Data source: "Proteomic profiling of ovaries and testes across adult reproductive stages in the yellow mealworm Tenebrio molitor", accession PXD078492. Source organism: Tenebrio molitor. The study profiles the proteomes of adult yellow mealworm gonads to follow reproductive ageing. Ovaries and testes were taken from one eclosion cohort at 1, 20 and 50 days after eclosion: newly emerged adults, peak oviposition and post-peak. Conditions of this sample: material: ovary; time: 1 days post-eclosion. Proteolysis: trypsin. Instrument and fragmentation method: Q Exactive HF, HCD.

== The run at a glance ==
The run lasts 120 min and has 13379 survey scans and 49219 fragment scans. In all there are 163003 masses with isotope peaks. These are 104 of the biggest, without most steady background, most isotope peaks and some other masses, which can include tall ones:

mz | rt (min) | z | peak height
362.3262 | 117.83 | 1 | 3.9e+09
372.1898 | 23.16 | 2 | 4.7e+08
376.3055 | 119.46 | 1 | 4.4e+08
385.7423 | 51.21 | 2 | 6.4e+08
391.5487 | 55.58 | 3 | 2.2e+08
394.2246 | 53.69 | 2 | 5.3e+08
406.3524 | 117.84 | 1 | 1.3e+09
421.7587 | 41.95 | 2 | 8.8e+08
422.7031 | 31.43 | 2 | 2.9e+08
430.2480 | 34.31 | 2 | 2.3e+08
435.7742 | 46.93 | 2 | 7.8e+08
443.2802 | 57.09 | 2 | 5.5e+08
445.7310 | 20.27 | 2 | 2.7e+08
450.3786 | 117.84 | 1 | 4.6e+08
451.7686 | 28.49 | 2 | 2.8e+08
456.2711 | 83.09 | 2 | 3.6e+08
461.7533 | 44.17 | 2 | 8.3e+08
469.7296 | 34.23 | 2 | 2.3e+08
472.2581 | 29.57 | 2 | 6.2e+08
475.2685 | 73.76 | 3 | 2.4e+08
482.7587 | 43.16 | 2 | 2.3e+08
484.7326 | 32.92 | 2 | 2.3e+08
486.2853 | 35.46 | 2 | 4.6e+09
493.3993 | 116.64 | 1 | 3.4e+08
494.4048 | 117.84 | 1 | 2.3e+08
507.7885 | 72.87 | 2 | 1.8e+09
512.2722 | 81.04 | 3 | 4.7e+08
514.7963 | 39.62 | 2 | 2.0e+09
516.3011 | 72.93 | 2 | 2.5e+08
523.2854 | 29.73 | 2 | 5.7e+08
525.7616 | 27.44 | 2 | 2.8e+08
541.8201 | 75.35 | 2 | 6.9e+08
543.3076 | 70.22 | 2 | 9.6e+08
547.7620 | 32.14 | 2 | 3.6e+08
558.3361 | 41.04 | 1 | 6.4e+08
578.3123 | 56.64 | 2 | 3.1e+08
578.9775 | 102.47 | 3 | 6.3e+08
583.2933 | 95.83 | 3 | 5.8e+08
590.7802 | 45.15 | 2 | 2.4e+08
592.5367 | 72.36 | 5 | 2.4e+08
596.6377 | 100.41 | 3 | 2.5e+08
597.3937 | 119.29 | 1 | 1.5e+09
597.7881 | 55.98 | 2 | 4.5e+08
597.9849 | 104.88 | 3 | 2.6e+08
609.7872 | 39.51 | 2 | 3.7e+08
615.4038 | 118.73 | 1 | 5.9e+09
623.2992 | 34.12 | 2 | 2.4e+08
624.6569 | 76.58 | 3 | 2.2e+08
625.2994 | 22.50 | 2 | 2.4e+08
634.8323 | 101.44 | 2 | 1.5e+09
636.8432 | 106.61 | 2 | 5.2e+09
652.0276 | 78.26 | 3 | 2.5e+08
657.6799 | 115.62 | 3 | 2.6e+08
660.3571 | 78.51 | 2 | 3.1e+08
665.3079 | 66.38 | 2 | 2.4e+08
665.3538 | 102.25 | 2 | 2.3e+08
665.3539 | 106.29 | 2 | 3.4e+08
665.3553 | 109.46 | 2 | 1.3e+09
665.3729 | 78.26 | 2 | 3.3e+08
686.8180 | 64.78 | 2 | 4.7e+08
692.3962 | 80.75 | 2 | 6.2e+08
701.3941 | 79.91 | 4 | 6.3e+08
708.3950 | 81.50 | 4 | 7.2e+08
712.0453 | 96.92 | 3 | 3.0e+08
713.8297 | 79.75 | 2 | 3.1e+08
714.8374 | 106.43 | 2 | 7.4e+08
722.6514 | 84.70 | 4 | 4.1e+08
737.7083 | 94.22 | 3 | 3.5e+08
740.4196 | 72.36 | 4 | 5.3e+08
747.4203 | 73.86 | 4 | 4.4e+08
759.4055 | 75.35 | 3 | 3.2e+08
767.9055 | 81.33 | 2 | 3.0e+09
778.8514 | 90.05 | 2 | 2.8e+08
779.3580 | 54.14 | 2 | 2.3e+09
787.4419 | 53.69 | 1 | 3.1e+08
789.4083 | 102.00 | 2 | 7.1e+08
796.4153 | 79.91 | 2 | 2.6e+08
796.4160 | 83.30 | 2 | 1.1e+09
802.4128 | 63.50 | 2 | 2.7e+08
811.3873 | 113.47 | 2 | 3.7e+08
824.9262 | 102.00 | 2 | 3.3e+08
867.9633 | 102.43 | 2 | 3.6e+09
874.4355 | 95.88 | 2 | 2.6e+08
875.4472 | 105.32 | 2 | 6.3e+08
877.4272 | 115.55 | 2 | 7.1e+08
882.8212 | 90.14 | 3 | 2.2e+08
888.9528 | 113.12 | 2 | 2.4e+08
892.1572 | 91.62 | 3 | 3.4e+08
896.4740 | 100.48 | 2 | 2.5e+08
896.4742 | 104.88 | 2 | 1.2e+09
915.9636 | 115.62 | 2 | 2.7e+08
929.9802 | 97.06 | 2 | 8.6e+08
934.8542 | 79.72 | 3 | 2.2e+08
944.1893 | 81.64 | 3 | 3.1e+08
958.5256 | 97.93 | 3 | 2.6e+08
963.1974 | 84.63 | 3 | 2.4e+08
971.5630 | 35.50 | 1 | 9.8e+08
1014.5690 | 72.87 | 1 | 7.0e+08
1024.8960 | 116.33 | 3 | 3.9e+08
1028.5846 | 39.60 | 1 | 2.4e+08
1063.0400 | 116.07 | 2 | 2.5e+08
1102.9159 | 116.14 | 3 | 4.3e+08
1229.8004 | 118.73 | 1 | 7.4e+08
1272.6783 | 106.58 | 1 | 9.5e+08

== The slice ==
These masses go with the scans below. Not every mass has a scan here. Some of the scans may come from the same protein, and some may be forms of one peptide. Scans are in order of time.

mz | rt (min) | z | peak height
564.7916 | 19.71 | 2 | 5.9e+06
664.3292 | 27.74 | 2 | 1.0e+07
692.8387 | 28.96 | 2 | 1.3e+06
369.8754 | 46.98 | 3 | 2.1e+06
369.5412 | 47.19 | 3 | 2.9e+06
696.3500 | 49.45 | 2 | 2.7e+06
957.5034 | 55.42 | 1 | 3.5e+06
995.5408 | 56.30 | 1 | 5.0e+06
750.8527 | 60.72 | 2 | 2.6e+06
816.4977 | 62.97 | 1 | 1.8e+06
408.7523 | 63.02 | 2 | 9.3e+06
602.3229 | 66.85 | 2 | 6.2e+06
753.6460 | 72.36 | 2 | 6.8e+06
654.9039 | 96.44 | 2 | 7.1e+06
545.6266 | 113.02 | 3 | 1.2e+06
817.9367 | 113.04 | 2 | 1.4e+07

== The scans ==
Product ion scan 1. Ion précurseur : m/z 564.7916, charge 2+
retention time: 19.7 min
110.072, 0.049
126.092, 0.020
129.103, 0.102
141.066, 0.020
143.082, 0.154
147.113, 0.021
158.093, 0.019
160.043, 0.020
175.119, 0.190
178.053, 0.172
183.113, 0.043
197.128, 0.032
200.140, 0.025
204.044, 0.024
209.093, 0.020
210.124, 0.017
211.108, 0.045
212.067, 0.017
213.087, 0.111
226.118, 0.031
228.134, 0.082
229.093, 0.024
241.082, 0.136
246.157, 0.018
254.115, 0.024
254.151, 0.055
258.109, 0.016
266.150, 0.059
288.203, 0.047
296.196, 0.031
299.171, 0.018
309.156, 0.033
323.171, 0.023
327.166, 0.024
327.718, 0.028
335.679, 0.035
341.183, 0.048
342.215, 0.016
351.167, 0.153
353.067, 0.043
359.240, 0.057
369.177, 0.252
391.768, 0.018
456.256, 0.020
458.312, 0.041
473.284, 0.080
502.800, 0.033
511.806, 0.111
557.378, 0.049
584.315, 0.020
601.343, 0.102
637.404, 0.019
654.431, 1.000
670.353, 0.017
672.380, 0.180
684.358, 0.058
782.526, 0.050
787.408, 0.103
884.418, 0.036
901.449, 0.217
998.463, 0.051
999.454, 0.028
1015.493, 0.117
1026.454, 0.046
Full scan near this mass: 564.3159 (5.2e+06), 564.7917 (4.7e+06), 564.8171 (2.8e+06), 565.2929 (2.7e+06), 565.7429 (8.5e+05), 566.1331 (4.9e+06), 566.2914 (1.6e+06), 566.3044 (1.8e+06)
Peak identities:
- 175.12: y1 +R
- 288.20: y2 +I
- 359.24: y3 +A
- 473.28: y4 +N
- 601.34: y5 +Q
- 672.38: y6 +A
- 787.41: y7 +D
- 901.45: y8 +N
- 1015.49: y9 +N
- 228.13: b2 +IN
- 158.09: y1-NH3
- 342.22: y3-NH3
- 456.26: y4-NH3
- 584.32: y5-NH3
- 884.42: y8-NH3
- 998.46: y9-NH3
- 210.12: b2-H2O
- 211.11: b2-NH3
- 200.14: a2
- 299.17: internal-NAI
Leading candidate: INNDAQNAIR (99%)

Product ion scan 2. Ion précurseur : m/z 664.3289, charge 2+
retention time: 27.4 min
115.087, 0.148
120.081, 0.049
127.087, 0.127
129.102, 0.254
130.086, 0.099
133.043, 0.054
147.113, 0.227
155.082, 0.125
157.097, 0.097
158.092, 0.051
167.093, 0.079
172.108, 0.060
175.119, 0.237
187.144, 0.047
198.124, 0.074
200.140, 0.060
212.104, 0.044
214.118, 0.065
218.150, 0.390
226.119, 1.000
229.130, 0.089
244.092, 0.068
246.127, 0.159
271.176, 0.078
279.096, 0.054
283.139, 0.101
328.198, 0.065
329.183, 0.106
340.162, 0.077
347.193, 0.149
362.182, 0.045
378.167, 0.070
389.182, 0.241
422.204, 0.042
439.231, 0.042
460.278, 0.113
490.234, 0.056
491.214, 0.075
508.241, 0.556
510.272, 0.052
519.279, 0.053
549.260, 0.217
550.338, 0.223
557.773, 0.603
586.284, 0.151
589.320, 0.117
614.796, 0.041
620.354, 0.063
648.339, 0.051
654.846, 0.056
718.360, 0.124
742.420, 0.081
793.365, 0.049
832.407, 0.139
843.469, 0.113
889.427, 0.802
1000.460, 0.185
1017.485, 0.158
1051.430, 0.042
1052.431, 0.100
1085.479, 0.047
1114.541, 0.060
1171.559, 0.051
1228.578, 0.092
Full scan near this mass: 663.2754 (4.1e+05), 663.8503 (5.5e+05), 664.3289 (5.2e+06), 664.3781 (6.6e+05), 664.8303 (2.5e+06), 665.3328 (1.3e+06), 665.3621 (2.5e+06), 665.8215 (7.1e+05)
Peak identities:
- 147.11: y1 +K
- 218.15: y2 +A
- 347.19: y3 +E
- 460.28: y4 +L
- 589.32: y5 +E
- 718.36: y6 +E
- 832.41: y7 +N
- 889.43: y8 +G
- 1017.49: y9 +Q
- 1114.54: y10 +P
- 557.77: y10++
- 1171.56: y11 +G
- 586.28: y11++
- 1228.58: y12 +G
- 614.80: y12++
- 157.10: b2 +VG
- 214.12: b3 +G
- 439.23: b5 +PQ
- 130.09: y1-NH3
- 200.14: y2-H2O
- 329.18: y3-H2O
- 1000.46: y9-NH3
- 549.26: y10-NH3++
- 422.20: b5-NH3
- 129.10: a2
- 127.09: internal-GP-CO
- 155.08: internal-GP
- 198.12: internal-PQ-CO
- 212.10: internal-GGP
- 226.12: internal-PQ
- 244.09: internal-NE
- 283.14: internal-GPQ
- 340.16: internal-GGPQ
Leading candidate: VGGPQGNEELEAK (99%)

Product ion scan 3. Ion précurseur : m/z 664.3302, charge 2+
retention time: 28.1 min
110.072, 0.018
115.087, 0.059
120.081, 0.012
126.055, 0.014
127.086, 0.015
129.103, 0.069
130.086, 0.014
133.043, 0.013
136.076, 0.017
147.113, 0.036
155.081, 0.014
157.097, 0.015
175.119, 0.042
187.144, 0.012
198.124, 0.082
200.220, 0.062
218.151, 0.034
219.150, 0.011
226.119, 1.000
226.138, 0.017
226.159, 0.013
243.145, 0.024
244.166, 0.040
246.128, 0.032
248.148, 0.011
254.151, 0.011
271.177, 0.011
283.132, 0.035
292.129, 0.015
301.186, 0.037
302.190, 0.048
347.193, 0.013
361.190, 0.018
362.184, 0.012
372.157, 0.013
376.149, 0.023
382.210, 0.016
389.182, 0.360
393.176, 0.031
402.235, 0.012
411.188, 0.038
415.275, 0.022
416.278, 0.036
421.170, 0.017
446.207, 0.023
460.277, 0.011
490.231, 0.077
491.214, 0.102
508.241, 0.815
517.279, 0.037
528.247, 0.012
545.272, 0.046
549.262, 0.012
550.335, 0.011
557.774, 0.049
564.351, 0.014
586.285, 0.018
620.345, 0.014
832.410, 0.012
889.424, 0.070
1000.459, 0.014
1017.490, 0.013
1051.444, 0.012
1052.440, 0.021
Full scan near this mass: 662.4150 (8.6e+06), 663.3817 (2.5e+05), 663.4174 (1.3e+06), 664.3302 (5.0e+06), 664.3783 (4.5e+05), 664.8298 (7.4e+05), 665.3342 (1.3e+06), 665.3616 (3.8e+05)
The same precursor as scan 2. Recurring here: scan 2's y2, y3, y4, y7, y8, y9, y10++ and y11++.
Peak identities:
- 147.11: y1 +K
- 218.15: y2 +A
- 347.19: y3 +E
- 460.28: y4 +L
- 832.41: y7 +NEE
- 889.42: y8 +G
- 1017.49: y9 +Q
- 557.77: y10++ +P
- 586.29: y11++ +G
- 157.10: b2 +VG
- 130.09: y1-NH3
- 1000.46: y9-NH3
- 549.26: y10-NH3++
- 129.10: a2
Leading candidate: VGGPQGNEELEAK (90%)

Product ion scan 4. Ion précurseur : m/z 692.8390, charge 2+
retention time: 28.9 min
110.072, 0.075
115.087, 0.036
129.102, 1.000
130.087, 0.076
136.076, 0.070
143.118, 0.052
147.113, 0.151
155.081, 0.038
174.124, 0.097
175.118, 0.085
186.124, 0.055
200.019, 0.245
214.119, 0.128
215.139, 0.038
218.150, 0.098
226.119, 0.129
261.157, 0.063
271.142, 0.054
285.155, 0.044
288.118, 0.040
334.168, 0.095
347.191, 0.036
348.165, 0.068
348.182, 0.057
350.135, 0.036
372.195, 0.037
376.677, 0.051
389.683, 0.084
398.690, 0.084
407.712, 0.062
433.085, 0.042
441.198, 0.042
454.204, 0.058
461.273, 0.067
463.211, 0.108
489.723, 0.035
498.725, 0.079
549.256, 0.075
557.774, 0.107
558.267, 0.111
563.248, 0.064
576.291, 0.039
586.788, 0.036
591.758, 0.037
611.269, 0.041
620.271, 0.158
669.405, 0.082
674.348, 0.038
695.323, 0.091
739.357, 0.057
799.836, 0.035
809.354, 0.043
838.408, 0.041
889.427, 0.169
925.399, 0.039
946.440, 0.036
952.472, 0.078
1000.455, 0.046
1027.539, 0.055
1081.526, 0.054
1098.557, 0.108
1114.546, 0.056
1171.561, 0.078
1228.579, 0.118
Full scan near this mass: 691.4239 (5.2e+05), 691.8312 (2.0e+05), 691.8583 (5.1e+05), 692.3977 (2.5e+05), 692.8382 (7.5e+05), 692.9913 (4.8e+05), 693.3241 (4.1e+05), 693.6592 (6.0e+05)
Compared with scan 3, the neutral mass is about 57.02 Da heavier. The peaks in common include that scan's y1, y2, y3, y8 and y10++. Shifted by that mass: scan 3's b2 to 214.12.
Peak identities:
- 147.11: y1 +K
- 218.15: y2 +A
- 347.19: y3 +E
- 889.43: y8
- 1114.55: y10 +PQ
- 557.77: y10++
- 1171.56: y11 +G
- 1228.58: y12 +G
- 214.12: b2 +[Carbamidomethyl]-VG
- 271.14: b3 +G
- 925.40: b9
- 130.09: y1-NH3
- 1000.46: y9-NH3
- 549.26: y10-NH3++
- 129.10: a1
- 186.12: a2
- 155.08: internal-GP
- 226.12: internal-PQ
Leading candidate: [Carbamidomethyl]-VGGPQGNEELEAK (85%)

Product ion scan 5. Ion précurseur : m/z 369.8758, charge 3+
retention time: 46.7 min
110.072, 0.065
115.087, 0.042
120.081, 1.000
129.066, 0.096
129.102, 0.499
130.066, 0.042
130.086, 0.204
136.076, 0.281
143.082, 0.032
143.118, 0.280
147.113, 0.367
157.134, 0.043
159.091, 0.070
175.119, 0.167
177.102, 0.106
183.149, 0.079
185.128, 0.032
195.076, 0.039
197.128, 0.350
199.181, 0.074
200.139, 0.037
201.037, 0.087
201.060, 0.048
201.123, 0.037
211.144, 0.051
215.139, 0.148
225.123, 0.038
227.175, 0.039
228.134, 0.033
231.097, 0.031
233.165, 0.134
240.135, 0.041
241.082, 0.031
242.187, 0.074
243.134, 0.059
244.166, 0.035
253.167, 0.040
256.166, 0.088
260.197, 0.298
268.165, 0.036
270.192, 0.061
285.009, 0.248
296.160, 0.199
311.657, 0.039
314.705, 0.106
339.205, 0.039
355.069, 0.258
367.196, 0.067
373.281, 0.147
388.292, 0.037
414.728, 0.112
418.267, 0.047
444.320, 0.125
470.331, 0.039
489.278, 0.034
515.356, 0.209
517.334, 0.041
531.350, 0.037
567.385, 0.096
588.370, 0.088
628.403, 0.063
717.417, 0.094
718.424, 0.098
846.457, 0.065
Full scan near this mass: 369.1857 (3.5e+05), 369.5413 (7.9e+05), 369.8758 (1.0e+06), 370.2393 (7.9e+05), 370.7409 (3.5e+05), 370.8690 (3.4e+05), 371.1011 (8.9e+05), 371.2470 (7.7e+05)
Peak identities:
- 147.11: y1 +K
- 260.20: y2 +L
- 388.29: y3 +K
- 517.33: y4 +E
- 588.37: y5 +A
- 717.42: y6 +E
- 846.46: y7 +E
- 129.10: y1-H2O
- 130.09: y1-NH3
- 242.19: y2-H2O
- 414.73: y7-H2O++
- 233.17: a2
- 120.08: Imm-F
- 718.42: y6 13C
Leading candidate: FLEEAEKLK isolated at M+1 (99%)

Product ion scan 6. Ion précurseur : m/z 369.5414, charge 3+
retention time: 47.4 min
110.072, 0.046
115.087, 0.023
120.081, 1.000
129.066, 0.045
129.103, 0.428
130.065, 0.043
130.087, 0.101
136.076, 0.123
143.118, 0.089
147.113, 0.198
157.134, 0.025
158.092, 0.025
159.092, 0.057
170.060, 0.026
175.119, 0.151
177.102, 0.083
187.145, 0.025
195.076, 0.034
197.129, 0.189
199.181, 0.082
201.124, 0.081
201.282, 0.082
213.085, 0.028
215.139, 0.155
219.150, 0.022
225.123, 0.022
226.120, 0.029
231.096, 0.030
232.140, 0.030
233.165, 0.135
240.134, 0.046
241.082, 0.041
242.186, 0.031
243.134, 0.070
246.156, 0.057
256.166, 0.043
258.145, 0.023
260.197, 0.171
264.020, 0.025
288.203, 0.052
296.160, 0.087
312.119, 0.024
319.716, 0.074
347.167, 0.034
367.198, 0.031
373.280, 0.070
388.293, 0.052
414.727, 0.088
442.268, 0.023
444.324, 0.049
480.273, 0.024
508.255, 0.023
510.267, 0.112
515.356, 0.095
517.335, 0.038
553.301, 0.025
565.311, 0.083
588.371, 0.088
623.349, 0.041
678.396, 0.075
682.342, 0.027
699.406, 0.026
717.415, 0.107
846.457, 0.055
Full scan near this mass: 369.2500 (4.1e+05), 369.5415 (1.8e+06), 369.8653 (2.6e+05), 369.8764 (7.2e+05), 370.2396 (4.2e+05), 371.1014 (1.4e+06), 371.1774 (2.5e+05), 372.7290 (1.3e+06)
Peak identities:
- 147.11: y1 +K
- 260.20: y2 +L
- 388.29: y3 +K
- 517.34: y4 +E
- 588.37: y5 +A
- 717.42: y6 +E
- 846.46: y7 +E
- 480.27: y8++ +L
- 129.10: y1-H2O
- 130.09: y1-NH3
- 242.19: y2-H2O
- 699.41: y6-H2O
- 414.73: y7-H2O++
- 233.17: a2
- 442.27: internal-AEKL
- 120.08: Imm-F
Leading candidate: FLEEAEKLK (99%)

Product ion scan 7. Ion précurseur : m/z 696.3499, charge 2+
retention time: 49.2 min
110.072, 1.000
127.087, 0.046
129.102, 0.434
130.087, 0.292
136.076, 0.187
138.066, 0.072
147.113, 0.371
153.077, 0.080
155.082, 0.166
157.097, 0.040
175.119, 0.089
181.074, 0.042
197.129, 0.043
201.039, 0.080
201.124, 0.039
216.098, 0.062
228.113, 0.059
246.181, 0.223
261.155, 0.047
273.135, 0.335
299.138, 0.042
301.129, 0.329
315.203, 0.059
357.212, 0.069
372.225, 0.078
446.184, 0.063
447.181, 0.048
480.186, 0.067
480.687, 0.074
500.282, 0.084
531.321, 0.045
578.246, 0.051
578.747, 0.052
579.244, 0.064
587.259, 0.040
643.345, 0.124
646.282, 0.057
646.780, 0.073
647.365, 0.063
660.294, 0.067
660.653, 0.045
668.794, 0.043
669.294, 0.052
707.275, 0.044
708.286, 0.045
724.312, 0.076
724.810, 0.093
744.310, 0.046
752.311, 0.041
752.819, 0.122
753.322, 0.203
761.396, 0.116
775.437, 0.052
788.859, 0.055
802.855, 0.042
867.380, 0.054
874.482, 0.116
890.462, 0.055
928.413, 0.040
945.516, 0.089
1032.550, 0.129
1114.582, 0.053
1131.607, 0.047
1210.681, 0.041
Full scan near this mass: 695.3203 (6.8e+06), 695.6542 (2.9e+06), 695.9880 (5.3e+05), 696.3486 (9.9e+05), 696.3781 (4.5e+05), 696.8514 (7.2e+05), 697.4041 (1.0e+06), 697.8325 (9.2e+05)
Peak identities:
- 147.11: y1 +K
- 315.20: y3 +PA
- 372.23: y4 +G
- 500.28: y6 +GA
- 761.40: y8 +NF
- 874.48: y9 +L
- 945.52: y10 +A
- 1032.55: y11 +S
- 447.18: b5
- 129.10: y1-H2O
- 130.09: y1-NH3
- 201.12: y2-NH3
Leading candidate: GSSQSALNFGAGPAK (99%)

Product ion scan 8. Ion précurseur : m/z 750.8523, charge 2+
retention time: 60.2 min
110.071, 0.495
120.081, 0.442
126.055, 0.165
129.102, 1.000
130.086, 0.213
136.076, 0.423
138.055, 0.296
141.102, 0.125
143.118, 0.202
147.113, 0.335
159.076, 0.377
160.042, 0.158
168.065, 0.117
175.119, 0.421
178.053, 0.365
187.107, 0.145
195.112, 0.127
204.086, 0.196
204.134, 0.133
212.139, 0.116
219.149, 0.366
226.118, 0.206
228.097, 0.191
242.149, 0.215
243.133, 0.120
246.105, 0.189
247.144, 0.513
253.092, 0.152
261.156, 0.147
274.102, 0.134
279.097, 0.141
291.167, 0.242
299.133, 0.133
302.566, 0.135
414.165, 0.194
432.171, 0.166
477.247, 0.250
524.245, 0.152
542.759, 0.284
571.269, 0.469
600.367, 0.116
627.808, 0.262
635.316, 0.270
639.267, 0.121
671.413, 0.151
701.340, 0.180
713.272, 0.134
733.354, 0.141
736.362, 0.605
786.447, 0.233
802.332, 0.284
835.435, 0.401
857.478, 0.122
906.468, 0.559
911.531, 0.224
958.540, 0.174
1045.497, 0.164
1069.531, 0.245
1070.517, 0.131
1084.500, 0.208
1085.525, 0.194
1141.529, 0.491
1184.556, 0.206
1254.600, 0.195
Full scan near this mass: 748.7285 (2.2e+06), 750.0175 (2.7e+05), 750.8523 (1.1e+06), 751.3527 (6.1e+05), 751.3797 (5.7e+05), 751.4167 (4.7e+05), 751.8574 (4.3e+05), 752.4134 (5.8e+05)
Peak identities:
- 147.11: y1 +K
- 204.13: y2 +G
- 291.17: y3 +S
- 477.25: y4 +W
- 635.32: y6 +GT
- 736.36: y7 +T
- 835.44: y8 +V
- 906.47: y9 +A
- 1069.53: y10 +Y
- 1184.56: y11 +D
- 159.08: b2 +TG
- 246.11: b3 +S
- 432.17: b5 +AD
- 129.10: y1-H2O
- 130.09: y1-NH3
- 187.11: y2-NH3
- 228.10: b3-H2O
- 299.13: b4-H2O
- 414.17: b5-H2O
- 274.10: internal-SAD
- 136.08: Imm-Y
Leading candidate: TGSADYAVTGTWSGK (99%)

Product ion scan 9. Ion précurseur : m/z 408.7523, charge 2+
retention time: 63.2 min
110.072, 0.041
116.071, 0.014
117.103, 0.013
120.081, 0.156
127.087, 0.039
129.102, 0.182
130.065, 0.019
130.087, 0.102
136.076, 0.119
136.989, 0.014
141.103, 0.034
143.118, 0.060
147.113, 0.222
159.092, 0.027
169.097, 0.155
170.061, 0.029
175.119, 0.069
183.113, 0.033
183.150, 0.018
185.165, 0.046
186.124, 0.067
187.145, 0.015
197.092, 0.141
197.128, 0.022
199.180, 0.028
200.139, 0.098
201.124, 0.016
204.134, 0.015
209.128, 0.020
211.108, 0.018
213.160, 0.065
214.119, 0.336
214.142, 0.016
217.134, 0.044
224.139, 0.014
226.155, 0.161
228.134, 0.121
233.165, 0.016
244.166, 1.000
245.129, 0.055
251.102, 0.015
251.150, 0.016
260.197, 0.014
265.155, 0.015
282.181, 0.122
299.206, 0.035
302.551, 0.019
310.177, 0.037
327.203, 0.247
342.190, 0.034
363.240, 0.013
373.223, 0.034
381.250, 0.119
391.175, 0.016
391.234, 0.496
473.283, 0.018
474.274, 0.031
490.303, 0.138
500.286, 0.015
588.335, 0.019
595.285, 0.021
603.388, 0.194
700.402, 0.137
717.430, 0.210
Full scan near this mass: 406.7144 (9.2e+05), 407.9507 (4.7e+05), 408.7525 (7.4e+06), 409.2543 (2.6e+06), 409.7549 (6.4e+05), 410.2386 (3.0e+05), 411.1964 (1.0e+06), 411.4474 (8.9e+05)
Peak identities:
- 147.11: y1 +K
- 244.17: y2 +P
- 391.23: y3 +F
- 490.30: y4 +V
- 603.39: y5 +L
- 717.43: y6 +N
- 214.12: b2 +VN
- 327.20: b3 +L
- 129.10: y1-H2O
- 130.09: y1-NH3
- 226.16: y2-H2O
- 373.22: y3-H2O
- 700.40: y6-NH3
- 197.09: b2-NH3
- 310.18: b3-NH3
- 186.12: a2
- 299.21: a3
- 185.17: internal-LV-CO
- 200.14: internal-NL-CO
- 213.16: internal-LV
- 217.13: internal-FP-CO
- 228.13: internal-NL
- 245.13: internal-FP
- 474.27: internal-NLVF
- 120.08: Imm-F
Leading candidate: VNLVFPK (99%)

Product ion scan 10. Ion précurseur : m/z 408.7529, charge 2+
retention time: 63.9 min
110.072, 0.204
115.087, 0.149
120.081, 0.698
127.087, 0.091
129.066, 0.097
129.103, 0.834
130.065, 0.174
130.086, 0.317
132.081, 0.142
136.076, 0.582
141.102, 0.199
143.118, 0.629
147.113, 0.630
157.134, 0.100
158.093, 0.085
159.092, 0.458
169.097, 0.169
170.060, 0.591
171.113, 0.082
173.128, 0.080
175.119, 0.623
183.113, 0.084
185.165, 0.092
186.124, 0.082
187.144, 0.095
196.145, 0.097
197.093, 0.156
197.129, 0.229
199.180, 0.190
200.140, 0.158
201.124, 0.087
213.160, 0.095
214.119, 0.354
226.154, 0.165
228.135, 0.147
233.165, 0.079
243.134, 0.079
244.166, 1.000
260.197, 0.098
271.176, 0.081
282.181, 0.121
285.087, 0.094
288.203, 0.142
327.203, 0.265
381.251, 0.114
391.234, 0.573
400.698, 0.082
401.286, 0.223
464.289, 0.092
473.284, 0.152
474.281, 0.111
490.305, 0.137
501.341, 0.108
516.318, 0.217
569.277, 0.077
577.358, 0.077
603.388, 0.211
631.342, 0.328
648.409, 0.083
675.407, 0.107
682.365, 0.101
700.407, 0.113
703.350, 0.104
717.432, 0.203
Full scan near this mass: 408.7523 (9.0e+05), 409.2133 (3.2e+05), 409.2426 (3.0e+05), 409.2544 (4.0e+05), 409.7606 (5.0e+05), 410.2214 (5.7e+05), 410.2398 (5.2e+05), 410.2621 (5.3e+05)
The same precursor as scan 9. The peaks in common include that scan's b2, b3, y1, y2, y3, y4, y5 and y6.
Peak identities:
- 147.11: y1 +K
- 244.17: y2 +P
- 391.23: y3 +F
- 490.31: y4 +V
- 603.39: y5 +L
- 717.43: y6 +N
- 214.12: b2 +VN
- 327.20: b3 +L
- 129.10: y1-H2O
- 130.09: y1-NH3
- 226.15: y2-H2O
- 700.41: y6-NH3
- 197.09: b2-NH3
- 186.12: a2
- 120.08: Imm-F
Leading candidate: VNLVFPK (99%)

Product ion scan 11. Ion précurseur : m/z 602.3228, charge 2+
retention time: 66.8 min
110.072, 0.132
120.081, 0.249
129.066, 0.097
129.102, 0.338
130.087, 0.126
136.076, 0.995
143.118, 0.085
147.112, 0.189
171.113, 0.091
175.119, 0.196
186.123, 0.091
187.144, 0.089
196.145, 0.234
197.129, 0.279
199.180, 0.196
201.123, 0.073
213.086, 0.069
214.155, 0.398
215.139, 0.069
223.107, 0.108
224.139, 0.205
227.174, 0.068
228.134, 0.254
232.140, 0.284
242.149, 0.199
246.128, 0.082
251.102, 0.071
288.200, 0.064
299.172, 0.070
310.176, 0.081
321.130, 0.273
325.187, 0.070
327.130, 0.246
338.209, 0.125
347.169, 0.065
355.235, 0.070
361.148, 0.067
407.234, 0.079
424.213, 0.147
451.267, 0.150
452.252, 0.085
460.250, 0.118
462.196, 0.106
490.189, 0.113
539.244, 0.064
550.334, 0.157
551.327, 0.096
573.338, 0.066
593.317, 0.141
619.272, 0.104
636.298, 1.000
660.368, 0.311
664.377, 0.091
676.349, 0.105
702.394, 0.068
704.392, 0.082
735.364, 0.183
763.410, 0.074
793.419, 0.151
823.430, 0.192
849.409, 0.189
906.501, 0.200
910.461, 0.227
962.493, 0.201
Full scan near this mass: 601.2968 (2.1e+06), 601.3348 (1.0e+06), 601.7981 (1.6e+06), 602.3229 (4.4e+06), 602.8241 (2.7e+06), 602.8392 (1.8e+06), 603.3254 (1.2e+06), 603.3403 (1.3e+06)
Peak identities:
- 147.11: y1 +K
- 310.18: y2 +Y
- 539.24: y4 +DN
- 636.30: y5 +P
- 735.36: y6 +V
- 849.41: y7 +N
- 962.49: y8 +L
- 242.15: b2 +QL
- 355.24: b3 +L
- 129.10: y1-H2O
- 130.09: y1-NH3
- 619.27: y5-NH3
- 224.14: b2-H2O
- 338.21: b3-NH3
- 451.27: b4-H2O
- 452.25: b4-NH3
- 550.33: b5-H2O
- 214.16: a2
- 593.32: parent-H2O++
- 197.13: internal-VP
- 199.18: internal-LL-CO
- 213.09: internal-PD
- 227.17: internal-LL
- 228.13: internal-LN
- 327.13: internal-PDN
- 490.19: internal-PDNY
- 136.08: Imm-Y
Leading candidate: QLLNVPDNYK (99%)
Probable second peptide in the scan: GAYSYSIIDGR [z=2] - b2 129.07, y1 175.12, y2 232.14, y3 347.17, y4 460.25, y5 573.34, y6 660.37, y7 823.43, y8 910.46

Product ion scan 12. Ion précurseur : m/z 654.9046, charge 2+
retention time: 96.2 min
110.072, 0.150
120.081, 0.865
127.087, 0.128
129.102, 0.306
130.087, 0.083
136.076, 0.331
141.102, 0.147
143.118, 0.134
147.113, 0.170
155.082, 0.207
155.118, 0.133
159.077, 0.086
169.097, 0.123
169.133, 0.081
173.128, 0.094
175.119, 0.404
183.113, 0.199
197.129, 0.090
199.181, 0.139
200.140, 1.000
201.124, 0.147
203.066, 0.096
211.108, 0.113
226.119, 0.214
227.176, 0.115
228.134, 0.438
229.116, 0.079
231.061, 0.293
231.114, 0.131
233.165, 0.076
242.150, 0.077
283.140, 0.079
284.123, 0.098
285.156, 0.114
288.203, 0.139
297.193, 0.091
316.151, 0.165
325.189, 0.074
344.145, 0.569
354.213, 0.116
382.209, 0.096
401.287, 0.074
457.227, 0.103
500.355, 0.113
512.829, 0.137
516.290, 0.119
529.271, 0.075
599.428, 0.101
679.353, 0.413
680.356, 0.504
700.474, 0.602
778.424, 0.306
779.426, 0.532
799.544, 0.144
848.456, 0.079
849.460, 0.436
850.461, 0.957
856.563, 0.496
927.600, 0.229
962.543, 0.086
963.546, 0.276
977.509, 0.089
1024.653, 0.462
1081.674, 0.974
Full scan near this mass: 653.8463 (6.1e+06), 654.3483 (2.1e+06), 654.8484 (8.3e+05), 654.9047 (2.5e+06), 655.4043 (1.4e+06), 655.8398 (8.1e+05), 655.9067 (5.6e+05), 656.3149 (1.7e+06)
Peak identities:
- 175.12: y1 +R
- 288.20: y2 +I
- 401.29: y3 +I
- 500.36: y4 +V
- 599.43: y5 +V
- 700.47: y6 +T
- 799.54: y7 +V
- 856.56: y8 +G
- 927.60: y9 +A
- 1024.65: y10 +P
- 512.83: y10++
- 1081.67: y11 +G
- 228.13: b2 +NI
- 285.16: b3 +G
- 382.21: b4 +P
- 211.11: b2-NH3
- 200.14: a2
- 354.21: a4
- 226.12: internal-GPA
- 283.14: internal-GPAG
- 325.19: internal-PAGV
Leading candidate: NIGPAGVTVVIIR (99%)

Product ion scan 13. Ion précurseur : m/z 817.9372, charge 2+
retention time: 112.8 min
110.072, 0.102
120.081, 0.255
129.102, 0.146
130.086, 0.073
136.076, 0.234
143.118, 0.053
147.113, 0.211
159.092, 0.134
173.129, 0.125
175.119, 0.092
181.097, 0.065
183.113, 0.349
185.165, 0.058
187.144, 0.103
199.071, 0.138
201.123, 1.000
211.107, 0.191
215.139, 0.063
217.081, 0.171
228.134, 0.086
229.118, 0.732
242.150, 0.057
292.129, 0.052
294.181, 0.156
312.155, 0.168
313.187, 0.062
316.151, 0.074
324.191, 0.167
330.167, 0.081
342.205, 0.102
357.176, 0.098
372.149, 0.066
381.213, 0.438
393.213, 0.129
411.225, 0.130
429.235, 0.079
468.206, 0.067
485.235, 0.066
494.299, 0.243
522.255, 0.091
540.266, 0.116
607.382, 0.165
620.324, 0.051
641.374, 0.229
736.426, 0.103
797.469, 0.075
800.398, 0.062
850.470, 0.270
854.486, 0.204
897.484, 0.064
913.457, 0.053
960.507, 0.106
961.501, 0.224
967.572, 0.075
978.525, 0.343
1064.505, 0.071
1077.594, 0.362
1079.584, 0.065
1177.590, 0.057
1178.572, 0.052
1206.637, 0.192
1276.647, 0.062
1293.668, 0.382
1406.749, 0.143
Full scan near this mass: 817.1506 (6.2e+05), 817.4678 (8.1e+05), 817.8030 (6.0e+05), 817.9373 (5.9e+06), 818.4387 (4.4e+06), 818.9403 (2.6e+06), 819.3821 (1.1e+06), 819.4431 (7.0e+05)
Peak identities:
- 147.11: y1 +K
- 294.18: y2 +F
- 381.21: y3 +S
- 494.30: y4 +L
- 607.38: y5 +L
- 736.43: y6 +E
- 850.47: y7 +N
- 978.53: y8 +Q
- 1077.59: y9 +V
- 1206.64: y10 +E
- 1293.67: y11 +S
- 1406.75: y12 +L
- 229.12: b2 +EV
- 342.21: b3 +L
- 429.24: b4 +S
- 129.10: y1-H2O
- 130.09: y1-NH3
- 960.51: y8-H2O
- 961.50: y8-NH3
- 1276.65: y11-NH3
- 211.11: b2-H2O
- 324.19: b3-H2O
- 411.23: b4-H2O
- 540.27: b5-H2O
- 201.12: a2
- 199.07: internal-SE-H2O
- 217.08: internal-SE
- 228.13: internal-VQ
- 312.16: internal-LSE-H2O
- 316.15: internal-SEV
- 330.17: internal-LSE
- 357.18: internal-EVQ
- 372.15: internal-QNE
- 485.24: internal-QNEL
- 120.08: Imm-F
Leading candidate: EVLSEVQNELLSFK (99%)

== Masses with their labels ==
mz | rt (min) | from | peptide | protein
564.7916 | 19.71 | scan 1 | INNDAQNAIR | phosphoserine transaminase (A0A8J6L500)
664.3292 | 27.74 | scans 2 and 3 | VGGPQGNEELEAK | phosphoserine transaminase (A0A8J6L500)
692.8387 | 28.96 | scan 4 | [Carbamidomethyl]-VGGPQGNEELEAK | phosphoserine transaminase (A0A8J6L500)
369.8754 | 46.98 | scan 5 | FLEEAEKLK isolated at M+1 | phosphoserine transaminase (A0A8J6L500)
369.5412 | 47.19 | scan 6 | FLEEAEKLK | phosphoserine transaminase (A0A8J6L500)
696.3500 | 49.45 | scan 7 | GSSQSALNFGAGPAK | phosphoserine transaminase (A0A8J6L500)
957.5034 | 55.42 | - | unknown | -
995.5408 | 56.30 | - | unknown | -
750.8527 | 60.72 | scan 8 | TGSADYAVTGTWSGK | phosphoserine transaminase (A0A8J6L500)
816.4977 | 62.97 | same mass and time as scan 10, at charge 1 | VNLVFPK | phosphoserine transaminase (A0A8J6L500)
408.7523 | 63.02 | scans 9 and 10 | VNLVFPK | phosphoserine transaminase (A0A8J6L500)
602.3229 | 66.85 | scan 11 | QLLNVPDNYK | phosphoserine transaminase (A0A8J6L500)
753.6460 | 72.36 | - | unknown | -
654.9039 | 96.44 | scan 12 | NIGPAGVTVVIIR | phosphoserine transaminase (A0A8J6L500)
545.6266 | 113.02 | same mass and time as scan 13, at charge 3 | EVLSEVQNELLSFK | phosphoserine transaminase (A0A8J6L500)
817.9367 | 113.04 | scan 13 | EVLSEVQNELLSFK | phosphoserine transaminase (A0A8J6L500)

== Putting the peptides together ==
- Scans 1, 2, 3, 4, 5, 6, 7, 8, 9, 10, 11, 12 and 13: 9 peptides of phosphoserine transaminase (GEV33_011539, A0A8J6L500). These scans cover residues 2-16, 20-33, 52-71, 94-108, 119-125, 199-211 and 305-326 of its 367 residues.